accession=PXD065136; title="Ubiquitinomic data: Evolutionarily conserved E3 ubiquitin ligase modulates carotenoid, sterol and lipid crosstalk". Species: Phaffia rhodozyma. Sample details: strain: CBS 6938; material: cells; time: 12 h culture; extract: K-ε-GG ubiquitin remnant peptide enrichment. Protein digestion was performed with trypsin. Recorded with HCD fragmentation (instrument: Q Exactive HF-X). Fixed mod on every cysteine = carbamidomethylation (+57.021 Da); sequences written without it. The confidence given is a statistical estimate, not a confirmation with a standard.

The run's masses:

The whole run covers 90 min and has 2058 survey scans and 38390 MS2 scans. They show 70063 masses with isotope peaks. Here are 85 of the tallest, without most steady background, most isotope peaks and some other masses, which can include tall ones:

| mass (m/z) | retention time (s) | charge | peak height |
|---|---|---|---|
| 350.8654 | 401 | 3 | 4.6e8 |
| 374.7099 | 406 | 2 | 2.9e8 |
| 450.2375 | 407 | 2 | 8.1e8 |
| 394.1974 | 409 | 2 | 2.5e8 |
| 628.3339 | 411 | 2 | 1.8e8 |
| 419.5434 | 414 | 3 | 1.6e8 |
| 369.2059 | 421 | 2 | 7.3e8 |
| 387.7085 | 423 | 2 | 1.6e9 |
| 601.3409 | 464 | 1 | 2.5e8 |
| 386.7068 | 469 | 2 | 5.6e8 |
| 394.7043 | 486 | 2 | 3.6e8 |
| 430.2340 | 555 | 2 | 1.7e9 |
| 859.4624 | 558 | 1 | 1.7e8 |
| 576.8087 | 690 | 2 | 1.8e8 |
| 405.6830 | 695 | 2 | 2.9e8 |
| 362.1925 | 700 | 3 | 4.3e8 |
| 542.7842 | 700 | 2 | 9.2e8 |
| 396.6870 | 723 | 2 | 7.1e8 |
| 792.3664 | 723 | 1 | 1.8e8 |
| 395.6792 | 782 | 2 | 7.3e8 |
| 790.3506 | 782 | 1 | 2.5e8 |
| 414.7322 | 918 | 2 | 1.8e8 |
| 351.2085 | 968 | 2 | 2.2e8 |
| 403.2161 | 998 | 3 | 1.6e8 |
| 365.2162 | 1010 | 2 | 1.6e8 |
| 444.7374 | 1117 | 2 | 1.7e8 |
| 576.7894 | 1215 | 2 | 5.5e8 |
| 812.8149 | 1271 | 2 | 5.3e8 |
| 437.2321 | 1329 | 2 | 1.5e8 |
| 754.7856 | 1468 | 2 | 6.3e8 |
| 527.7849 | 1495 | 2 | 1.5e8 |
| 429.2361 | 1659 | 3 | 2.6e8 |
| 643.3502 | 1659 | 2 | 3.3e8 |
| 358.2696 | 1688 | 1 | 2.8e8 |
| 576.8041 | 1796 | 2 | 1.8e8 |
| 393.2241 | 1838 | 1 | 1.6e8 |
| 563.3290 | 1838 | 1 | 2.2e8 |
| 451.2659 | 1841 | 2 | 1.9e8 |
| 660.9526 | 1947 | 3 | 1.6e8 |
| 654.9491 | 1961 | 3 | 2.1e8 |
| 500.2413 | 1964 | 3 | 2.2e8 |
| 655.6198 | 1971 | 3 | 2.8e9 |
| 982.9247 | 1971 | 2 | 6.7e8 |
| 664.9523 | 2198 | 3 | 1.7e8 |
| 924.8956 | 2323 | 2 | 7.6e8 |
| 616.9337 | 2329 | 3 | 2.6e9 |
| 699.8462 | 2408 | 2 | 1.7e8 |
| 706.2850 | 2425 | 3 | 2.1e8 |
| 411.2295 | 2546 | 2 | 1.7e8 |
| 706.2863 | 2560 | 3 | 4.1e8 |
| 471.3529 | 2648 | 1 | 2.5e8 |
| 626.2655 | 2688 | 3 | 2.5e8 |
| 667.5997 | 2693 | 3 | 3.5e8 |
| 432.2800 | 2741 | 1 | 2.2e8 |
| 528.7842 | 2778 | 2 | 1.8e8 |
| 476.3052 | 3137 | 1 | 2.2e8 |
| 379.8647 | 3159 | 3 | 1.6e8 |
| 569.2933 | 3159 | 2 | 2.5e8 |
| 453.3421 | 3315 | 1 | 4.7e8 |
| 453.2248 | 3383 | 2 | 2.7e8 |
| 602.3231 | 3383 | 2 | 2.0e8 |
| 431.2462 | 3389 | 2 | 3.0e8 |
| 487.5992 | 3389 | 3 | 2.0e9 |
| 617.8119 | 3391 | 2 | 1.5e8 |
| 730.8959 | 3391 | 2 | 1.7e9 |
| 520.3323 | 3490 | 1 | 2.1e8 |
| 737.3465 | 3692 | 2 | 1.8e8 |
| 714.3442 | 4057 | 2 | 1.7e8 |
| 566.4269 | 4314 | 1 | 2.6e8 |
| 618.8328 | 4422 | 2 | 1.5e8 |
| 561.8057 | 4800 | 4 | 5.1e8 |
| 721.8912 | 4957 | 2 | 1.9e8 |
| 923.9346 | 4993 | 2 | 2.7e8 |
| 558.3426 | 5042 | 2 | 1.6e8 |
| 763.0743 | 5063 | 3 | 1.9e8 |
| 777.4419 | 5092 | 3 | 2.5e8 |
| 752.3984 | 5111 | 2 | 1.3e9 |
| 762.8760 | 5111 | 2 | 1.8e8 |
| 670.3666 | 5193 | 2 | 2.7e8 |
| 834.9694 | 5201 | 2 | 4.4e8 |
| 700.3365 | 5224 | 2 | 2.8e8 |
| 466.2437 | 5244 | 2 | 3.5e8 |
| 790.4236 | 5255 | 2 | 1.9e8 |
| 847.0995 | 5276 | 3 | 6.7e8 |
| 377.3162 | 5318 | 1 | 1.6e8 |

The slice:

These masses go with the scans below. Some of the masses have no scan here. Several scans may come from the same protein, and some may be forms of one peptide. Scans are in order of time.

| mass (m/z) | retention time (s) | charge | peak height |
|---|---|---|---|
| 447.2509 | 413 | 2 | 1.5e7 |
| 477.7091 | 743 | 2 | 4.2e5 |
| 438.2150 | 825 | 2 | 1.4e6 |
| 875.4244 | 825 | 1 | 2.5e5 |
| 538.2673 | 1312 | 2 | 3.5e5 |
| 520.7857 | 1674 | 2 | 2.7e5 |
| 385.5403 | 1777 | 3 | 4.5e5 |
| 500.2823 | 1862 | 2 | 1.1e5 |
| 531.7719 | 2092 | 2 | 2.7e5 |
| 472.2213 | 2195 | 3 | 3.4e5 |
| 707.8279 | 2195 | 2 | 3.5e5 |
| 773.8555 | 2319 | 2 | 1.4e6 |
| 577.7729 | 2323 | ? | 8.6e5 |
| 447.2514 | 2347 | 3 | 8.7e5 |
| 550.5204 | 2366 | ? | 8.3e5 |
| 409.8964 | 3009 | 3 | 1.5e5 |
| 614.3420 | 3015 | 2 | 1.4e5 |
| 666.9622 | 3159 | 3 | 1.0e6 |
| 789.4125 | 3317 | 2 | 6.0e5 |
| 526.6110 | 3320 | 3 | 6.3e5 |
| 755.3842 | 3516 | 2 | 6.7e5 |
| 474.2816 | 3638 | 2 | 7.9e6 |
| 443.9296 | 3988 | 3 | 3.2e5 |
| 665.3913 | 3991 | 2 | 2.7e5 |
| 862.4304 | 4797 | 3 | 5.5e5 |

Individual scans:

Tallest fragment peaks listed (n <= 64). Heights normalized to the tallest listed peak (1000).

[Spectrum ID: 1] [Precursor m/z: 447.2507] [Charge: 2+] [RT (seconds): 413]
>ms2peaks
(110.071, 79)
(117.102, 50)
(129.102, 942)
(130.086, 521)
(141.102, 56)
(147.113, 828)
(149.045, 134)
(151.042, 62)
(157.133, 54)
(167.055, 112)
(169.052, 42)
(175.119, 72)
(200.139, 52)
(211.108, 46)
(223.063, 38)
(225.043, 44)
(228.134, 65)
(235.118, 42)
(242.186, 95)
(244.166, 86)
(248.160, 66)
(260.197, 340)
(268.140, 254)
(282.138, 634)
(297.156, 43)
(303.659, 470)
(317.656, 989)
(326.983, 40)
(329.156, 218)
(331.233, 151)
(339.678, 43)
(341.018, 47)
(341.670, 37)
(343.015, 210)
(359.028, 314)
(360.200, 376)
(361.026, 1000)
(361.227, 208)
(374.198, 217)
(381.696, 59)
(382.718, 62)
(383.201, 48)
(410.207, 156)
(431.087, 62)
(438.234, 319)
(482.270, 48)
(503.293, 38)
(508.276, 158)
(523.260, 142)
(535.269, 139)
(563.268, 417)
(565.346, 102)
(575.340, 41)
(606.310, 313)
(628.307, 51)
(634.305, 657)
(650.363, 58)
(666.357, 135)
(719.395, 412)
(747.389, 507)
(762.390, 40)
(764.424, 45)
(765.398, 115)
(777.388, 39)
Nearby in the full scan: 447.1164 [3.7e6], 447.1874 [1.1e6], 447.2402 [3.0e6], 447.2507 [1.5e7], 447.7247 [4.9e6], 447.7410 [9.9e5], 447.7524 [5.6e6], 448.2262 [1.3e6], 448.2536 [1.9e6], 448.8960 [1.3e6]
Call: GDRPHALK, probability 99%
From: Histone acetyltransferase SAGA, TRRAP/TRA1 component, PI-3 kinase superfamily (A0A0F7SLU9, Phaffia rhodozyma)
Peak labels: b(6)^2 317.656; y(1)-H2O 129.102; y(1) 147.113; b(6) 634.305; b(5)^2 282.138; y(1)-NH3 130.086; b(7) 747.389; b(5) 563.268; a(7) 719.395; y(2) 260.197; a(6) 606.310; b(3) 329.156; b(7)^2 374.198; y(6)^2 361.227; y(3) 331.233; y(5) 565.346; y(2)-H2O 242.186; immonium H 110.071; int. PH 235.118

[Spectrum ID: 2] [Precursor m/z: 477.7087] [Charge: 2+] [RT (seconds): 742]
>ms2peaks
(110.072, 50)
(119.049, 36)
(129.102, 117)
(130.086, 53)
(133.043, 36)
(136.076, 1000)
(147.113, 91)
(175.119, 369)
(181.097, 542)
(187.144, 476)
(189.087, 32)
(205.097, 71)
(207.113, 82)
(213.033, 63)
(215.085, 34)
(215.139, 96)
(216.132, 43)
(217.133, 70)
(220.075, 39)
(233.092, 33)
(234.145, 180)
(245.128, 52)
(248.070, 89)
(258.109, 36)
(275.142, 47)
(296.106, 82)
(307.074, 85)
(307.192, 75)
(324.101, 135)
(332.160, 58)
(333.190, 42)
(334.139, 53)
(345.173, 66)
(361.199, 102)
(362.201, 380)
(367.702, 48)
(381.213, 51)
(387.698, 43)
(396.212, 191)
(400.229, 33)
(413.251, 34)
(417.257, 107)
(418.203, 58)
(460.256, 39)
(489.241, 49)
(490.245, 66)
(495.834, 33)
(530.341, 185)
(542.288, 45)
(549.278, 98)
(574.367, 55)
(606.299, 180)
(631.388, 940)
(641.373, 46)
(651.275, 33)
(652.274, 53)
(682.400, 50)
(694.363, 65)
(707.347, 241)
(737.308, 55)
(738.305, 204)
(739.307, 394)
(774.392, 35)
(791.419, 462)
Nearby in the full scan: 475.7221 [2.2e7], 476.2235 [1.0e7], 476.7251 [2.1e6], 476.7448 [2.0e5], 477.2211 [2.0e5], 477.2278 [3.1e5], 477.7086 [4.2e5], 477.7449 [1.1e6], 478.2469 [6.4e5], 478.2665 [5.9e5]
Call: SCTGPYNR, probability 95%
From: SEC20 (A0A0F7SLW6, Phaffia rhodozyma)
Peak labels: immonium Y 136.076; y(1) 175.119; y(6) 707.347; y(5) 606.299; y(4) 549.278; b(2) 248.070; y(6)-H2O^2 345.173; y(4)^2 275.142; a(2) 220.075; immonium C(cam) 133.043

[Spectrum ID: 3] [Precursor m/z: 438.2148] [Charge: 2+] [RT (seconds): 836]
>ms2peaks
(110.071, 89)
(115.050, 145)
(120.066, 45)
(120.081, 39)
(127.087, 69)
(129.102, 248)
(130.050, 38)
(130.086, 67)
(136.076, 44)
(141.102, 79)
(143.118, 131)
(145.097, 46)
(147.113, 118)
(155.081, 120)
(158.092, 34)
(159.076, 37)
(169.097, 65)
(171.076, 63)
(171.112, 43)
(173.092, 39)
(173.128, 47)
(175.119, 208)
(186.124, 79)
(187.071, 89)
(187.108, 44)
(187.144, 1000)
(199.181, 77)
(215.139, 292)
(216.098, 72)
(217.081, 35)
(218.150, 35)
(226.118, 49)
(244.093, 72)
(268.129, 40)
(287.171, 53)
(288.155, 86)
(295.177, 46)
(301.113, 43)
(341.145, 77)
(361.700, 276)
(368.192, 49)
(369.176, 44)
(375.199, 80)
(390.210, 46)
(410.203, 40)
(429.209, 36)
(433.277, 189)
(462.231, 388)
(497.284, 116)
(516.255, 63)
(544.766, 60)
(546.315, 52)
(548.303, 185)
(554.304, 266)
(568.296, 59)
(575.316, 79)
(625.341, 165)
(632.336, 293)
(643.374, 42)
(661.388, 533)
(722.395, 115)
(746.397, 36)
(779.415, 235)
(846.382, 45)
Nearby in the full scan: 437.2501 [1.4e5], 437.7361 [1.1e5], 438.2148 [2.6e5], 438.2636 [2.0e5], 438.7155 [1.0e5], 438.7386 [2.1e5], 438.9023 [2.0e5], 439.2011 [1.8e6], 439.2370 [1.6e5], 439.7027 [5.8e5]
Call: GGEGLSAER, probability 99%
From: Histone acetyltransferase SAGA, TRRAP/TRA1 component, PI-3 kinase superfamily (A0A0F7SLU9, Phaffia rhodozyma)
Peak labels: y(4) 462.231; y(6) 632.336; y(1) 175.119; b(2) 115.050; y(3) 375.199; y(5) 575.316; b(3) 244.093; a(3) 216.098; b(4) 301.113; prec-H2O^2 429.209; y(1)-NH3 158.092

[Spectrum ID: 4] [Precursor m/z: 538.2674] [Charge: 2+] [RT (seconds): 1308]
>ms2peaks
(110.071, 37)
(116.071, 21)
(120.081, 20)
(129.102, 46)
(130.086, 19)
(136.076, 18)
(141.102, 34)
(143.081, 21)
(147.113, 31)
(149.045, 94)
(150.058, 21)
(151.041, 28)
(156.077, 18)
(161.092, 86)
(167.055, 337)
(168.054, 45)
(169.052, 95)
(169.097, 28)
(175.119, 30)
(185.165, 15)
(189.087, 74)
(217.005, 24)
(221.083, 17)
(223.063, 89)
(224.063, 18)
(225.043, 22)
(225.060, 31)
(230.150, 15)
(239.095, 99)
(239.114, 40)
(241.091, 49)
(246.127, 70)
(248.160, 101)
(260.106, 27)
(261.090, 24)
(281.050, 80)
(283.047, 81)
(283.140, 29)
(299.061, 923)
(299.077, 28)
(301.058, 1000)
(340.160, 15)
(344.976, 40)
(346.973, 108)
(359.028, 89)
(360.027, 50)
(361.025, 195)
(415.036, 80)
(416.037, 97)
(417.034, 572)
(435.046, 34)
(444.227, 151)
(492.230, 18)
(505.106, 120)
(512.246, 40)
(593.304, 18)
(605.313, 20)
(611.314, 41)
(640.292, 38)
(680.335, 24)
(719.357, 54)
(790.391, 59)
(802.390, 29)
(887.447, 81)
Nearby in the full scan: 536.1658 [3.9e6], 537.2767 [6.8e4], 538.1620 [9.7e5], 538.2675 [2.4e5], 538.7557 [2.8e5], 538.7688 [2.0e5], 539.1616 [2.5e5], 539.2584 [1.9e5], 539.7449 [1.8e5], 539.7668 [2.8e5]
Call: TSPANLEDTK, probability 90%
From: Nucleoside diphosphate-sugar hydrolase of the MutT (NUDIX) family (A0A0F7SV52, Phaffia rhodozyma)
Peak labels: y(8)^2 444.227; y(2) 248.160; a(2) 161.092; y(8) 887.447; b(2) 189.087; y(7) 790.391; y(6) 719.357; y(1)-H2O 129.102; y(1) 147.113; y(5) 605.313; y(1)-NH3 130.086; y(4) 492.230; y(2)-H2O 230.150

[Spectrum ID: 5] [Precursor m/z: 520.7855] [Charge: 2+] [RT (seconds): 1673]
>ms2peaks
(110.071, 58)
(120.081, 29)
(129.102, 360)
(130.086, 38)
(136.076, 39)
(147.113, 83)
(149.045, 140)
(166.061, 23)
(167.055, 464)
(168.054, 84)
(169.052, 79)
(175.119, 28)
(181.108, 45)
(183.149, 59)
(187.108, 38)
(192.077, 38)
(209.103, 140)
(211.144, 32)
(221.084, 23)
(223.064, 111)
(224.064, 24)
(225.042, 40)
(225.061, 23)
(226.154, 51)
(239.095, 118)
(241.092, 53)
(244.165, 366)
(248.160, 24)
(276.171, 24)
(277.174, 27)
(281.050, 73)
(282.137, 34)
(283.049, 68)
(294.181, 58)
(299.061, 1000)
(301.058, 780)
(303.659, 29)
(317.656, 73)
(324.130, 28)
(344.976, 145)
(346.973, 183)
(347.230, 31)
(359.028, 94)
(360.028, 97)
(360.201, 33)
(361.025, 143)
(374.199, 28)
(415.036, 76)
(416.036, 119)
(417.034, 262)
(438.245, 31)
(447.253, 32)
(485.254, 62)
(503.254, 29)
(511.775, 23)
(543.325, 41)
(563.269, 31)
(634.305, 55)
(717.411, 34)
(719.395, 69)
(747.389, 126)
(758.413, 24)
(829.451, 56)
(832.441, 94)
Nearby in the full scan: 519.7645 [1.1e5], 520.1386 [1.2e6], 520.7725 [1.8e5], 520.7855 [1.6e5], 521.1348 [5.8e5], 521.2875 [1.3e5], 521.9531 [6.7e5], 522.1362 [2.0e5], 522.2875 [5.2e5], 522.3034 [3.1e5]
Call: GDRPHALKF, probability 30%; or other, probability 70%
From: Histone acetyltransferase SAGA, TRRAP/TRA1 component, PI-3 kinase superfamily (A0A0F7SLU9, Phaffia rhodozyma), if the peptide is right
Peak labels: b(7) 747.389; b(6)^2 317.656; a(7) 719.395; y(2) 294.181; immonium H 110.071; b(6) 634.305; b(5)^2 282.137; b(5) 563.269; b(8)^2 438.245; immonium F 120.081; b(7)^2 374.199; y(2)-H2O 276.171; prec-H2O^2 511.775
Another precursor seems to contribute: AHDALADSLK, charge 2, m/z 520.77; its peaks: y(1) 147.113; b(2) 209.103; b(3) 324.130; y(3) 347.230; y(7) 717.411; y(8) 832.441

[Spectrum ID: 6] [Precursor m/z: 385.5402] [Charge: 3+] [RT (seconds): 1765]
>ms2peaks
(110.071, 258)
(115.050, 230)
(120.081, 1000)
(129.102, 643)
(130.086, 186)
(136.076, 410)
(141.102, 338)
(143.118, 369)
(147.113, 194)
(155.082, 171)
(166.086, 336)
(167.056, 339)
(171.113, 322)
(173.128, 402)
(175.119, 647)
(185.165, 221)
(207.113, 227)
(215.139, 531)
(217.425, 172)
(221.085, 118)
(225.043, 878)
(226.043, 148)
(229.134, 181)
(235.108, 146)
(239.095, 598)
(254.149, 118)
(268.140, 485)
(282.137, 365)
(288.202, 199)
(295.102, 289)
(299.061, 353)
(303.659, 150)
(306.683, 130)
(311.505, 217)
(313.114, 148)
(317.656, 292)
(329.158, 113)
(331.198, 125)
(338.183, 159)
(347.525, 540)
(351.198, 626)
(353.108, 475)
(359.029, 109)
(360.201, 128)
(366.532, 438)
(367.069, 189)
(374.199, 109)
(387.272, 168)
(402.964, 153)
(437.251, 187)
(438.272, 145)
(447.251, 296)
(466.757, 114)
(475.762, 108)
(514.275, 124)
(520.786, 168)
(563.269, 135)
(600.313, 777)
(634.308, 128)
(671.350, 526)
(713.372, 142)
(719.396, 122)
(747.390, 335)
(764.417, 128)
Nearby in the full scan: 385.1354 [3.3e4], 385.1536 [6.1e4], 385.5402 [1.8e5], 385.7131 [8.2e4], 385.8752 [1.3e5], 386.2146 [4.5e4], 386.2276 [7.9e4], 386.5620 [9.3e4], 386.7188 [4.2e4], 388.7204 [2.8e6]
Against scan 1, the neutral mass is about 261.11 Da heavier. The peaks in common include scan 1's b(3), b(5), b(5)^2, b(6), b(6)^2, b(7) and b(7)^2.
Call: GDRPHALK[GG]F, probability 98%
From: Histone acetyltransferase SAGA, TRRAP/TRA1 component, PI-3 kinase superfamily (A0A0F7SLU9, Phaffia rhodozyma)
Peak labels: immonium F 120.081; y(8)^3 366.532; b(5)^2 282.137; y(1) 166.086; b(7) 747.390; b(6)^2 317.656; immonium H 110.071; b(5) 563.269; b(6) 634.308; a(7) 719.396; b(3) 329.158; b(7)^2 374.199

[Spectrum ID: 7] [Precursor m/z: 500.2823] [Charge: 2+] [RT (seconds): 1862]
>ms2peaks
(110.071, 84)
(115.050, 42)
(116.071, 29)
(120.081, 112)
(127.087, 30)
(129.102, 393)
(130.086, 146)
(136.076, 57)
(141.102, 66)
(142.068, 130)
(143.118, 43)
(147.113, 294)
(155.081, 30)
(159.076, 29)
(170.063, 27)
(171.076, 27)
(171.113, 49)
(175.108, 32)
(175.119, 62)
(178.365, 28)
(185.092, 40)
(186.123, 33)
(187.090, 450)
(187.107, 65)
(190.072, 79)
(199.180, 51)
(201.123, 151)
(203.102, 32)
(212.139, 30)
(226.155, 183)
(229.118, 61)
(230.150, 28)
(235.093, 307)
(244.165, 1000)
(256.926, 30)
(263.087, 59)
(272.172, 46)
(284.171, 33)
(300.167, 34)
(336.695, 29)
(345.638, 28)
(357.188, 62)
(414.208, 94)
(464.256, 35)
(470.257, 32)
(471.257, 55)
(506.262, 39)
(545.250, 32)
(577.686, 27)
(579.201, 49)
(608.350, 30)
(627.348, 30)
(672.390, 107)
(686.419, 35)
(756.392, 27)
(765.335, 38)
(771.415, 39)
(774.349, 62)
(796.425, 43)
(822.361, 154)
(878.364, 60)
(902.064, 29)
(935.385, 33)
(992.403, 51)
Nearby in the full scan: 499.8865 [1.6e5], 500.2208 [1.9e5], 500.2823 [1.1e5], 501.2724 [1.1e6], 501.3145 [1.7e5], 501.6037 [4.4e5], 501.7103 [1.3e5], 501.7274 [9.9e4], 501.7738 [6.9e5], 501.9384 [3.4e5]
Call: DLK[GG]REPK, probability 75%; or other, probability 25%
From: Udp-galactose 4 (A0A0F7SUN3, Phaffia rhodozyma), if the peptide is right
Peak labels: y(2) 244.165; y(1)-H2O 129.102; y(1) 147.113; y(2)-H2O 226.155; a(2) 201.123; y(1)-NH3 130.086; b(2) 229.118; b(3) 471.257; b(5) 756.392

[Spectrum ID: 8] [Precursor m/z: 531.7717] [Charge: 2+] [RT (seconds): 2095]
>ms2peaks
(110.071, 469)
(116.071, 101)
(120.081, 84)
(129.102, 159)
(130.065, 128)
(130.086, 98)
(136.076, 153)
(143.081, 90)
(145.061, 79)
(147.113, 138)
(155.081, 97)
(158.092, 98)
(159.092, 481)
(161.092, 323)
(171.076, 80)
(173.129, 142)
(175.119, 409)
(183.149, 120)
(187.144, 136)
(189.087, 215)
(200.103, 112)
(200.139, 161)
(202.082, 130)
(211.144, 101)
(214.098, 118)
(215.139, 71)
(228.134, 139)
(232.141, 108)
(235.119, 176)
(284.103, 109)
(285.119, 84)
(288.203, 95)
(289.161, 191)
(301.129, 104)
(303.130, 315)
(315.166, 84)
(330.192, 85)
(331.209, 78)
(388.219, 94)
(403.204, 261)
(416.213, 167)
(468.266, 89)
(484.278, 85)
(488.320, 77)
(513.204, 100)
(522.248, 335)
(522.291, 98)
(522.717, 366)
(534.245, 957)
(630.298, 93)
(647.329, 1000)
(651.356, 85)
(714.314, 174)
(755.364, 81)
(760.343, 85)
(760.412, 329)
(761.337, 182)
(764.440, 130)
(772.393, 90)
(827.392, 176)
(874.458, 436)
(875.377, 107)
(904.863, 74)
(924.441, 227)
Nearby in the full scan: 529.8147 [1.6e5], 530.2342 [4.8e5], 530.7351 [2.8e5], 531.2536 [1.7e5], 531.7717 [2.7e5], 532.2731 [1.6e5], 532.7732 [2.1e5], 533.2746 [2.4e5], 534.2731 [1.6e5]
Call: TSNLLMNNR, probability 99%
From: cyclin-dependent kinase (A0A0F7SSM1, Phaffia rhodozyma)
Peak labels: y(5) 647.329; y(4) 534.245; y(7) 874.458; y(1) 175.119; y(6) 760.412; a(2) 161.092; b(3) 303.130; y(3) 403.204; b(2) 189.087; y(2) 289.161; b(4) 416.213; int. NL-CO 200.139; int. NL 228.134; int. SN 202.082; y(1)-NH3 158.092; a(4) 388.219; y(5)-NH3 630.298; int. SNL 315.166; b(3)-H2O 285.119; b(2)-H2O 171.076

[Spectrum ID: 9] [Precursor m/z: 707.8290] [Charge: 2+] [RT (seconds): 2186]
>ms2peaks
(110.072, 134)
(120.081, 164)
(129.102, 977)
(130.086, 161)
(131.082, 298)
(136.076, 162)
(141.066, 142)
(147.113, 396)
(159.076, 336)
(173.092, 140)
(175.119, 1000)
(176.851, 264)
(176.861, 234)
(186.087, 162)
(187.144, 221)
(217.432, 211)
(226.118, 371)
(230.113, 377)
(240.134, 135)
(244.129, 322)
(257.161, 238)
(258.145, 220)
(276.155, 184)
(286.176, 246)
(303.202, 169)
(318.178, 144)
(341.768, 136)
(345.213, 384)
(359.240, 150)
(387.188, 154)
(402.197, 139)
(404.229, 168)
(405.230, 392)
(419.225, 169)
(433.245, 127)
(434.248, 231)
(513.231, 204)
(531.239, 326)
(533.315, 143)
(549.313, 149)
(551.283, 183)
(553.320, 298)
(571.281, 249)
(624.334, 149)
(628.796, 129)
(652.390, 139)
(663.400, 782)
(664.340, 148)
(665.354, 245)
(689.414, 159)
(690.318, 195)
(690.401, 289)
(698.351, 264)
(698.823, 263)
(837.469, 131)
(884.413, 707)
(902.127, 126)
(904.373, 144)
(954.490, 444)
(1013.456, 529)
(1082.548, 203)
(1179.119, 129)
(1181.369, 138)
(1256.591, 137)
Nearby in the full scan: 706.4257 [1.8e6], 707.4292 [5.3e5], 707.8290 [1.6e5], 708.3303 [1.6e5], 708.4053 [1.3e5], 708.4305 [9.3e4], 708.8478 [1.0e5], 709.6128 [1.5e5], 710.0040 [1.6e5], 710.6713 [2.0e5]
Call: SADKEGEFFQEK, probability 99%
From: Histone acetyltransferase SAGA, TRRAP/TRA1 component, PI-3 kinase superfamily (A0A0F7SLU9, Phaffia rhodozyma)
Peak labels: y(1)-H2O 129.102; y(7) 884.413; y(8) 1013.456; y(1) 147.113; b(2) 159.076; b(5) 531.239; a(2) 131.082; y(5) 698.351; prec-H2O^2 698.823; y(9)^2 571.281; y(2)-H2O 258.145; b(5)-H2O 513.231; y(2) 276.155; y(4) 551.283; immonium F 120.081; y(1)-NH3 130.086; y(3)-NH3 387.188; b(2)-H2O 141.066; b(4) 402.197; y(10)^2 628.796

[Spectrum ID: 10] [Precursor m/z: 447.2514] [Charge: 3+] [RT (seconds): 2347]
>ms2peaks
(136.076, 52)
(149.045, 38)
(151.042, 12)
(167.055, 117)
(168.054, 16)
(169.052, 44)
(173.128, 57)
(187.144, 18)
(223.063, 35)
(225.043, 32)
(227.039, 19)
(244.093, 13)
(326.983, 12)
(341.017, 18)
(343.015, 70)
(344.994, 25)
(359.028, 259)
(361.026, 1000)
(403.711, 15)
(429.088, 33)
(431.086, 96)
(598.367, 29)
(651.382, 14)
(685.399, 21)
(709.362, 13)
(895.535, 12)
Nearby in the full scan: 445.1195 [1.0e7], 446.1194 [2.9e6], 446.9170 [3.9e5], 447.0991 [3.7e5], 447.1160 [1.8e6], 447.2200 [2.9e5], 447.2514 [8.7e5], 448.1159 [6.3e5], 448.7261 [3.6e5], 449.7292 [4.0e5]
Call: SLQDPLSPTKPR as its M+1 isotope, probability 70%; or other, probability 30%
From: Large ribosomal subunit protein mL49 (A0A0F7SR67, Phaffia rhodozyma), if the peptide is right
Peak labels: a(2) 173.128; y(5) 598.367; y(6) 685.399; y(8) 895.535

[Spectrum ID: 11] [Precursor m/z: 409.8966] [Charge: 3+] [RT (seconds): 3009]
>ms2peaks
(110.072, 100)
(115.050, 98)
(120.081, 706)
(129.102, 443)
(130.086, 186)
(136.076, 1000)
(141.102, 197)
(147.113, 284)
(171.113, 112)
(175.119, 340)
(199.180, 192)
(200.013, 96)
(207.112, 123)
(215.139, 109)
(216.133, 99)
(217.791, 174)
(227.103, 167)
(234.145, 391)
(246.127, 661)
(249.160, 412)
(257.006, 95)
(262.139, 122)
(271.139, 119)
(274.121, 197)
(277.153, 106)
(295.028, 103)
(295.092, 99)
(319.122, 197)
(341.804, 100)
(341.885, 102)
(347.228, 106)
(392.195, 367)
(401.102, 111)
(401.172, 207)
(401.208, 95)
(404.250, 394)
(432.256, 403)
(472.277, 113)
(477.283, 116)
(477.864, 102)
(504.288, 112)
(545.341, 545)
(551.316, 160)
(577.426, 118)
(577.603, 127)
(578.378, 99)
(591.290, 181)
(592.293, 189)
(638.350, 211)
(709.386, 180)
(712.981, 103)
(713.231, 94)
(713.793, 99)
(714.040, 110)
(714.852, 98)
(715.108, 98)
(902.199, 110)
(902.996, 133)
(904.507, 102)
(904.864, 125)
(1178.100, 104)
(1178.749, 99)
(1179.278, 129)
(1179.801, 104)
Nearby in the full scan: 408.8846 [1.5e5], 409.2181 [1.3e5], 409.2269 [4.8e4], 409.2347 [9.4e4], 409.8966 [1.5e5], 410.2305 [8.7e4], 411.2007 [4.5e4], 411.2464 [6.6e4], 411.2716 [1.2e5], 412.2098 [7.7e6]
Call: YLK[GG]ASFGLSK, probability 99%
From: Histone acetyltransferase SAGA, TRRAP/TRA1 component, PI-3 kinase superfamily (A0A0F7SLU9, Phaffia rhodozyma)
Peak labels: immonium Y 136.076; immonium F 120.081; y(1)-H2O 129.102; a(2) 249.160; y(4) 404.250; y(2) 234.145; y(1) 147.113; y(6) 638.350; y(1)-NH3 130.086; y(7) 709.386; y(5) 551.316; y(3) 347.228; b(2) 277.153; y(2)-H2O 216.133

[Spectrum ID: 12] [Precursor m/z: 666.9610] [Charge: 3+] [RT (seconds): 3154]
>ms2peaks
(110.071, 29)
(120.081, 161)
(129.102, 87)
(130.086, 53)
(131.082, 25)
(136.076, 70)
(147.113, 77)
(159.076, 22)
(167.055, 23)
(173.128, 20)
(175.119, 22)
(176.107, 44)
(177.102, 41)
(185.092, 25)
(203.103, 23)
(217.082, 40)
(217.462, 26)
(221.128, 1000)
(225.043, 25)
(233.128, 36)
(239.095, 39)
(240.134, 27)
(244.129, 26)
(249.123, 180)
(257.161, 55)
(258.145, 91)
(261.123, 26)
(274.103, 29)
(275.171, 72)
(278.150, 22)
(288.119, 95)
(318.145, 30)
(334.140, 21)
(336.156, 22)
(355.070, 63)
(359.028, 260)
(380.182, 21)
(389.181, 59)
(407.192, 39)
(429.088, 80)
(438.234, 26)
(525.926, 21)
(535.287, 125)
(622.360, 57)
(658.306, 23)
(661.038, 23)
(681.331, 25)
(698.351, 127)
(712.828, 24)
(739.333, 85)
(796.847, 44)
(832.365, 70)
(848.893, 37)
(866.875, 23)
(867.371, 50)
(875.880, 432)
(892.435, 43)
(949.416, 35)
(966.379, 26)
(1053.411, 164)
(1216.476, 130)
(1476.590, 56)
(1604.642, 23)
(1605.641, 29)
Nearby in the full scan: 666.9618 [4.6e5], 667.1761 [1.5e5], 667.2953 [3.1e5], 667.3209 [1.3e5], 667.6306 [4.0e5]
Call: TFSADYSEREDYPYQK, probability 99%
From: Prolactin regulatory element-binding protein/Protein transport protein SEC12p (A0A0F7SY24, Phaffia rhodozyma)
Peak labels: a(2) 221.128; y(14)^2 875.880; b(2) 249.123; immonium F 120.081; y(5) 698.351; y(4) 535.287; y(2)-NH3 258.145; y(1)-H2O 129.102; y(11)^2 739.333; y(1) 147.113; y(2) 275.171; immonium Y 136.076; y(13)^2 832.365; b(4)-H2O 389.181; y(2)-H2O 257.161; y(1)-NH3 130.086; y(14)-NH3^2 867.371; y(12)^2 796.847; int. SE 217.082; b(4) 407.192; int. YP-CO 233.128; y(15)^2 949.416; b(3)-H2O 318.145; int. SAD 274.103; int. YP 261.123; y(3) 438.234; int. SA-CO 131.082; y(14)-H2O^2 866.875; b(3) 336.156; int. SA 159.076

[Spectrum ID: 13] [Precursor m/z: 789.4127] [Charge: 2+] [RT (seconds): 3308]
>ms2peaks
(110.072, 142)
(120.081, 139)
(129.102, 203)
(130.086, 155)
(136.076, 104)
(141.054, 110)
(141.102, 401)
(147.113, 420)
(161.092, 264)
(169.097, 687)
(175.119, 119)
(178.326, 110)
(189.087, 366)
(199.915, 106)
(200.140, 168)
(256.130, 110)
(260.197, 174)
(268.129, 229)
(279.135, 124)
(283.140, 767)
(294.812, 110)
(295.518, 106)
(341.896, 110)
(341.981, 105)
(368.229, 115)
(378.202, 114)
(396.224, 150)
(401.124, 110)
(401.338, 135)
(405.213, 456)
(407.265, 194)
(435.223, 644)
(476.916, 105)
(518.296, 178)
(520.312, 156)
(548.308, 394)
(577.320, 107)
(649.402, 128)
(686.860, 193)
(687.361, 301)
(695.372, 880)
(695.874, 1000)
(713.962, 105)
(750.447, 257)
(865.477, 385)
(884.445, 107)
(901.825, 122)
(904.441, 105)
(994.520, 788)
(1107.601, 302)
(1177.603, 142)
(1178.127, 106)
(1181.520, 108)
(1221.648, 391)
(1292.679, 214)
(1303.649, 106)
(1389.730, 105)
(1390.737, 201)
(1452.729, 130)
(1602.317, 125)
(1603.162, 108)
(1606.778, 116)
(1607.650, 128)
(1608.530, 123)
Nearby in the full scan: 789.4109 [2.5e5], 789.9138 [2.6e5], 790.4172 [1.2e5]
Compared with scan 4, the neutral mass is about 502.29 Da heavier. Shared peaks include scan 4's b(2) and y(1). Shifted by that mass: scan 4's y(2) to 750.447 (y(5) here), y(4) to 994.520 (y(7) here), y(5) to 1107.601 (y(8) here), y(6) to 1221.648 (y(9) here), y(7) to 1292.679 (y(10) here).
Call: TSPANLEDTK[GG]FIK, probability 99%
From: Nucleoside diphosphate-sugar hydrolase of the MutT (NUDIX) family (A0A0F7SV52, Phaffia rhodozyma)
Peak labels: y(11)^2 13C 695.874; y(11)^2 695.372; y(7) 994.520; int. PAN 283.140; y(1) 147.113; y(9) 1221.648; y(6) 865.477; b(2) 189.087; y(8) 1107.601; y(11)-NH3^2 13C 687.361; a(2) 161.092; y(5) 750.447; b(3)-H2O 268.129; y(10) 1292.679; y(1)-H2O 129.102; y(3) 407.265; y(11)-NH3^2 686.860; y(2) 260.197; y(1)-NH3 130.086; int. PANL 396.224; immonium F 120.081; y(4) 649.402; int. SPA 256.130; y(11) 1389.730

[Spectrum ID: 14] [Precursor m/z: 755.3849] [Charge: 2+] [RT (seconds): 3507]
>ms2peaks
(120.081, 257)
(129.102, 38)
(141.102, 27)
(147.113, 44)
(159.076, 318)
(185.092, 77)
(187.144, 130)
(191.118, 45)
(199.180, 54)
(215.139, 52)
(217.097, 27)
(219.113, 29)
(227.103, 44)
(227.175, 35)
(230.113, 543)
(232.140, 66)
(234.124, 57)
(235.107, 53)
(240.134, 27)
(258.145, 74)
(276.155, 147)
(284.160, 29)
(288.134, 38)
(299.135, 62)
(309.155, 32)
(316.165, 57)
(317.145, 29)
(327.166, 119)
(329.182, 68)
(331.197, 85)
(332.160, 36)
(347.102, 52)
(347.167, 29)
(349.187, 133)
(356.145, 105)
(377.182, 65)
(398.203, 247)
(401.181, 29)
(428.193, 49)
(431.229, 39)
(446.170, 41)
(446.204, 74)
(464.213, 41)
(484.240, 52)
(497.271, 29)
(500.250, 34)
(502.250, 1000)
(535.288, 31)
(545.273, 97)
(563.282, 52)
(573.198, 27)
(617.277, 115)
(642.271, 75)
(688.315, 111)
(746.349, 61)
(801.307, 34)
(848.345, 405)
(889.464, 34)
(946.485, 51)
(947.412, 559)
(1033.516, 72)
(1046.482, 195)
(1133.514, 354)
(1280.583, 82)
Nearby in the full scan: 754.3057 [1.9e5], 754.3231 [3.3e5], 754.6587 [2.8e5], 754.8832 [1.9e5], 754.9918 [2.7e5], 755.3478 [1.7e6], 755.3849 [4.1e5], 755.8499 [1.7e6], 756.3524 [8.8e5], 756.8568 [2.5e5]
Call: TINFSGPSSSSLPSK as its M+1 isotope, probability 85%; or other, probability 15%
From: cyclin-dependent kinase (A0A0F7SSM1, Phaffia rhodozyma)
Peak labels: immonium F 120.081; a(2) 187.144; b(5)-H2O 545.273; y(3) 331.197; y(11) 1033.516; b(3) 329.182; b(2) 215.139; b(5) 563.282; y(10) 946.485; y(1) 147.113; y(1)-H2O 129.102; y(9) 889.464; a(5) 535.288

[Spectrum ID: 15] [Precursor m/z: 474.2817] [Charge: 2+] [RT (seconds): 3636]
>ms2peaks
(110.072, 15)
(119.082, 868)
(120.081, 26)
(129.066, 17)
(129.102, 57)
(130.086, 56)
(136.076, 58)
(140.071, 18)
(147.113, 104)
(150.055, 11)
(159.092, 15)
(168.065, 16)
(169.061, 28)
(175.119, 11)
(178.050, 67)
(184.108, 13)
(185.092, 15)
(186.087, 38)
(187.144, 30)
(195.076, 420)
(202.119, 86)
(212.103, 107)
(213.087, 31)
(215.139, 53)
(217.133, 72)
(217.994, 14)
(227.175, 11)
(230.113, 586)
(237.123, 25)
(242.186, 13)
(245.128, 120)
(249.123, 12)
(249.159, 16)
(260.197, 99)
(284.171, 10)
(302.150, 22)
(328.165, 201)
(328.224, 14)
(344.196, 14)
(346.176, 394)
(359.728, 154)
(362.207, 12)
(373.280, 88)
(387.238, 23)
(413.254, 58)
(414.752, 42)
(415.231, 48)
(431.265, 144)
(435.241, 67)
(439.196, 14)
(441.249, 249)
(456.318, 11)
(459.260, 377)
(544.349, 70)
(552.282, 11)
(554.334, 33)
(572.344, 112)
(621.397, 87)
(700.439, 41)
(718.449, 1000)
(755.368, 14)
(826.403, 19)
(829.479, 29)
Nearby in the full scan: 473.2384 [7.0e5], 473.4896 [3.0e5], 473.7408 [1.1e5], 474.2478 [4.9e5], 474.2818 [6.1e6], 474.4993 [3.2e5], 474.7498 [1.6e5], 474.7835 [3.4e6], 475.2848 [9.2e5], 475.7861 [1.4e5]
Call: TQPFTIIK, probability 85%; or other, probability 15%
From: Large ribosomal subunit protein mL49 (A0A0F7SR67, Phaffia rhodozyma)
Peak labels: y(6) 718.449; b(2) 230.113; int. PFT 346.176; int. PFTI 459.260; int. PFT-H2O 328.165; y(6)^2 359.728; int. PFTII 572.344; b(2)-H2O 212.103; y(1) 147.113; y(2) 260.197; y(3) 373.280; y(5) 621.397; a(2) 202.119; y(1)-H2O 129.102; y(1)-NH3 130.086; y(7)-H2O^2 414.752; y(6)-H2O 700.439; b(2)-NH3 213.087; y(7)-NH3 829.479; immonium F 120.081; int. FTI-H2O 344.196; int. TII 328.224; y(2)-H2O 242.186; int. FTI 362.207; y(4)-H2O 456.318

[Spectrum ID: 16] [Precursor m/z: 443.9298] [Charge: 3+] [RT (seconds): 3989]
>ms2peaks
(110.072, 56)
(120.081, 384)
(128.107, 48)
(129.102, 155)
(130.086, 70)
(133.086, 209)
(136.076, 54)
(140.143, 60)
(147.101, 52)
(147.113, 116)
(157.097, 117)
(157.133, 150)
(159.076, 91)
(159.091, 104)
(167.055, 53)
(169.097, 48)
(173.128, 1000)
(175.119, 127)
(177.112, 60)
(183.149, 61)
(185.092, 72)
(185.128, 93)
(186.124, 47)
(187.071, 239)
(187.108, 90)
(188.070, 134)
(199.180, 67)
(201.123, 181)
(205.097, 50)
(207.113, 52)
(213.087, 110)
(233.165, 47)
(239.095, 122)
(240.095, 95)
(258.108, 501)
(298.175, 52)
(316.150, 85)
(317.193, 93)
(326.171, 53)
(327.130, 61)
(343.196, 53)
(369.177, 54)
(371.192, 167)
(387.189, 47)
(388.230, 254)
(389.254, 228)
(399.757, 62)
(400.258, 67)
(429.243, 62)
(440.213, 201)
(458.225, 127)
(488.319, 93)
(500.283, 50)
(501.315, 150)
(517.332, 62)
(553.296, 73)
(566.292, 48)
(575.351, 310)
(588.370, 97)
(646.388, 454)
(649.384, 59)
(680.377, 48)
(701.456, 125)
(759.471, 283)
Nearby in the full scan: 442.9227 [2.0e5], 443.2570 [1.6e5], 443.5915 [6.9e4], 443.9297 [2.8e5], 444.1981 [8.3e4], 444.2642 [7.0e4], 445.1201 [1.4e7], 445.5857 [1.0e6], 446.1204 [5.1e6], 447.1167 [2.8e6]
Call: SIDAAIIASVK[GG]K, probability 99%
From: Histone acetyltransferase SAGA, TRRAP/TRA1 component, PI-3 kinase superfamily (A0A0F7SLU9, Phaffia rhodozyma)
Peak labels: a(2) 173.128; int. DAA 258.108; y(5) 646.388; y(4) 575.351; y(6) 759.471; y(2) 389.254; b(5)-H2O 440.213; b(2) 201.123; int. IDAA 371.192; y(1)-H2O 129.102; b(5) 458.225; y(1) 147.113; y(3) 488.319; b(3) 316.150; b(6)-H2O 553.296; y(1)-NH3 130.086; int. SVK[GG] 429.243; b(4)-H2O 369.177; int. ASVK[GG] 500.283; b(4) 387.189
Another precursor seems to contribute: GKPAPDIFLAAAR, charge 3, m/z 442.92; its peaks: y(1) 175.119; b(2) 186.124; y(3) 317.193; y(4) 388.230; y(5) 501.315; b(6) 566.292

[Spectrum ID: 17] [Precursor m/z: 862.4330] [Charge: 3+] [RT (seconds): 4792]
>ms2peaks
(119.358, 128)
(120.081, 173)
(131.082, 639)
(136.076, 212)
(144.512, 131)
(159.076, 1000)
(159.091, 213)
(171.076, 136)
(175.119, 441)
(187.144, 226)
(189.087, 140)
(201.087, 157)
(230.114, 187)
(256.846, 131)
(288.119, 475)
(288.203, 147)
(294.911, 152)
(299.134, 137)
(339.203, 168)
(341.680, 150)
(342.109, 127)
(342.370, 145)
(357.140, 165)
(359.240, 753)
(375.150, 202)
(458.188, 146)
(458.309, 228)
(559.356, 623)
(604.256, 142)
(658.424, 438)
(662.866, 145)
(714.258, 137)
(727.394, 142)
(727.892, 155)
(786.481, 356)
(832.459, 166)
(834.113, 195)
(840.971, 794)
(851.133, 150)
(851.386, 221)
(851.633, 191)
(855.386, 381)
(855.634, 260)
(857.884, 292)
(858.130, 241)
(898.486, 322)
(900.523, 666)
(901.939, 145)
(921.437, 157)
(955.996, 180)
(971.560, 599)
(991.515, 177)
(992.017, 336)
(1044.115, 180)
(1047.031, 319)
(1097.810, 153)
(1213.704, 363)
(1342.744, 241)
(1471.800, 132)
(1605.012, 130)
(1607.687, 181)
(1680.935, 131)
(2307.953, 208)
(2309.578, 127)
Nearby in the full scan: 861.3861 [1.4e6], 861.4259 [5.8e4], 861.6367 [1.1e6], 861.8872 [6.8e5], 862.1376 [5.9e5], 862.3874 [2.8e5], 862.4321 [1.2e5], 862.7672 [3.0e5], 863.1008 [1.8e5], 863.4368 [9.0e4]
Call: SAESTQADDPLQEK[GG]ANQVTVALR, probability 99%
From: SEC20 (A0A0F7SLW6, Phaffia rhodozyma)
Peak labels: b(2) 159.076; y(14)^2 840.971; y(3) 359.240; y(8) 900.523; a(2) 131.082; y(5) 559.356; y(9) 971.560; b(3) 288.119; y(1) 175.119; y(6) 658.424; y(10) 1213.704; y(7) 786.481; y(17)^2 13C 992.017; y(15)^2 898.486; y(18)-NH3^2 1047.031; y(11) 1342.744; y(4) 458.309; b(4) 375.150; int. TQ 230.114; y(16)^2 955.996; y(17)^2 991.515; int. PLQ 339.203; y(14)-NH3^2 832.459; b(4)-H2O 357.140; int. AE 201.087; y(12)-NH3^2 13C 727.892; y(2) 288.203; b(5)-H2O 458.188; y(11)-H2O^2 662.866; b(6) 604.256; y(12)-NH3^2 727.394; int. ST 189.087; int. ST-H2O 171.076; y(14) 1680.935

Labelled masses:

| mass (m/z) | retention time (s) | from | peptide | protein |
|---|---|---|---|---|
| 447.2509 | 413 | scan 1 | GDRPHALK | Histone acetyltransferase SAGA, TRRAP/TRA1 component, PI-3 kinase superfamily (A0A0F7SLU9) |
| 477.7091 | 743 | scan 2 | SCTGPYNR | SEC20 (A0A0F7SLW6) |
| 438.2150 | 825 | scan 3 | GGEGLSAER | Histone acetyltransferase SAGA, TRRAP/TRA1 component, PI-3 kinase superfamily (A0A0F7SLU9) |
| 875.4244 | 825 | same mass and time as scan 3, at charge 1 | GGEGLSAER | Histone acetyltransferase SAGA, TRRAP/TRA1 component, PI-3 kinase superfamily (A0A0F7SLU9) |
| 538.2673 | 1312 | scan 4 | TSPANLEDTK | Nucleoside diphosphate-sugar hydrolase of the MutT (NUDIX) family (A0A0F7SV52) |
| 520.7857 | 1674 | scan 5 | GDRPHALKF (only a guess) | Histone acetyltransferase SAGA, TRRAP/TRA1 component, PI-3 kinase superfamily (A0A0F7SLU9), if the peptide is right |
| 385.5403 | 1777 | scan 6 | GDRPHALK[GG]F | Histone acetyltransferase SAGA, TRRAP/TRA1 component, PI-3 kinase superfamily (A0A0F7SLU9) |
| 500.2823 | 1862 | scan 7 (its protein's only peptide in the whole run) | DLK[GG]REPK (uncertain) | Udp-galactose 4 (A0A0F7SUN3), if the peptide is right (rests on one peptide) |
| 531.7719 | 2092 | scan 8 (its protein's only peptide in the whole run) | TSNLLMNNR | cyclin-dependent kinase (A0A0F7SSM1) (rests on one peptide) |
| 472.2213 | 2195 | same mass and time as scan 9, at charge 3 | SADKEGEFFQEK | Histone acetyltransferase SAGA, TRRAP/TRA1 component, PI-3 kinase superfamily (A0A0F7SLU9) |
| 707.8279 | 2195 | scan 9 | SADKEGEFFQEK | Histone acetyltransferase SAGA, TRRAP/TRA1 component, PI-3 kinase superfamily (A0A0F7SLU9) |
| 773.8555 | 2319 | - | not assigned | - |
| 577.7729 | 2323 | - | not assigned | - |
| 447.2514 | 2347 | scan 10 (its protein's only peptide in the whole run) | SLQDPLSPTKPR as its M+1 isotope (uncertain) | Large ribosomal subunit protein mL49 (A0A0F7SR67), if the peptide is right (rests on one peptide) |
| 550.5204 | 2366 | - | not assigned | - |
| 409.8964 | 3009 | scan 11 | YLK[GG]ASFGLSK | Histone acetyltransferase SAGA, TRRAP/TRA1 component, PI-3 kinase superfamily (A0A0F7SLU9) |
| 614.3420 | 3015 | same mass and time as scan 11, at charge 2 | YLK[GG]ASFGLSK | Histone acetyltransferase SAGA, TRRAP/TRA1 component, PI-3 kinase superfamily (A0A0F7SLU9) |
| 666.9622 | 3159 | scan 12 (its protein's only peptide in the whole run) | TFSADYSEREDYPYQK | Prolactin regulatory element-binding protein/Protein transport protein SEC12p (A0A0F7SY24) (rests on one peptide) |
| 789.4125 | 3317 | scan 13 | TSPANLEDTK[GG]FIK | Nucleoside diphosphate-sugar hydrolase of the MutT (NUDIX) family (A0A0F7SV52) |
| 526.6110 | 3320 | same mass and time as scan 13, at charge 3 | TSPANLEDTK[GG]FIK | Nucleoside diphosphate-sugar hydrolase of the MutT (NUDIX) family (A0A0F7SV52) |
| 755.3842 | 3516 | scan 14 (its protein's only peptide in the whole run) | TINFSGPSSSSLPSK as its M+1 isotope | cyclin-dependent kinase (A0A0F7SSM1) (rests on one peptide) |
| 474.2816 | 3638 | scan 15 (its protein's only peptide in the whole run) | TQPFTIIK | Large ribosomal subunit protein mL49 (A0A0F7SR67) (rests on one peptide) |
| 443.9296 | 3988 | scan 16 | SIDAAIIASVK[GG]K | Histone acetyltransferase SAGA, TRRAP/TRA1 component, PI-3 kinase superfamily (A0A0F7SLU9) |
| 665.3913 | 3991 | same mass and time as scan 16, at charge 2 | SIDAAIIASVK[GG]K | Histone acetyltransferase SAGA, TRRAP/TRA1 component, PI-3 kinase superfamily (A0A0F7SLU9) |
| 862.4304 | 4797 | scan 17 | SAESTQADDPLQEK[GG]ANQVTVALR | SEC20 (A0A0F7SLW6) |

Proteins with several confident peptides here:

- Scans 1, 3, 6, 9, 11 and 16: 6 peptides of Histone acetyltransferase SAGA, TRRAP/TRA1 component, PI-3 kinase superfamily (A0A0F7SLU9, Phaffia rhodozyma). These scans cover residues 3943-3954, 3957-3965, 3971-3982 and 3989-4007 of its 4007 residues. Scan 5 may belong here too.
- Scans 2 and 17: 2 peptides of SEC20 (A0A0F7SLW6, Phaffia rhodozyma). These scans cover residues 32-39 and 124-146 of its 348 residues.
- Scans 4 and 13: 2 peptides of Nucleoside diphosphate-sugar hydrolase of the MutT (NUDIX) family (A0A0F7SV52, Phaffia rhodozyma). These scans cover residues 14-26 of its 222 residues.
- Scans 8 and 14: 2 peptides of cyclin-dependent kinase (A0A0F7SSM1, Phaffia rhodozyma). These scans cover residues 301-309 and 409-423 of its 499 residues.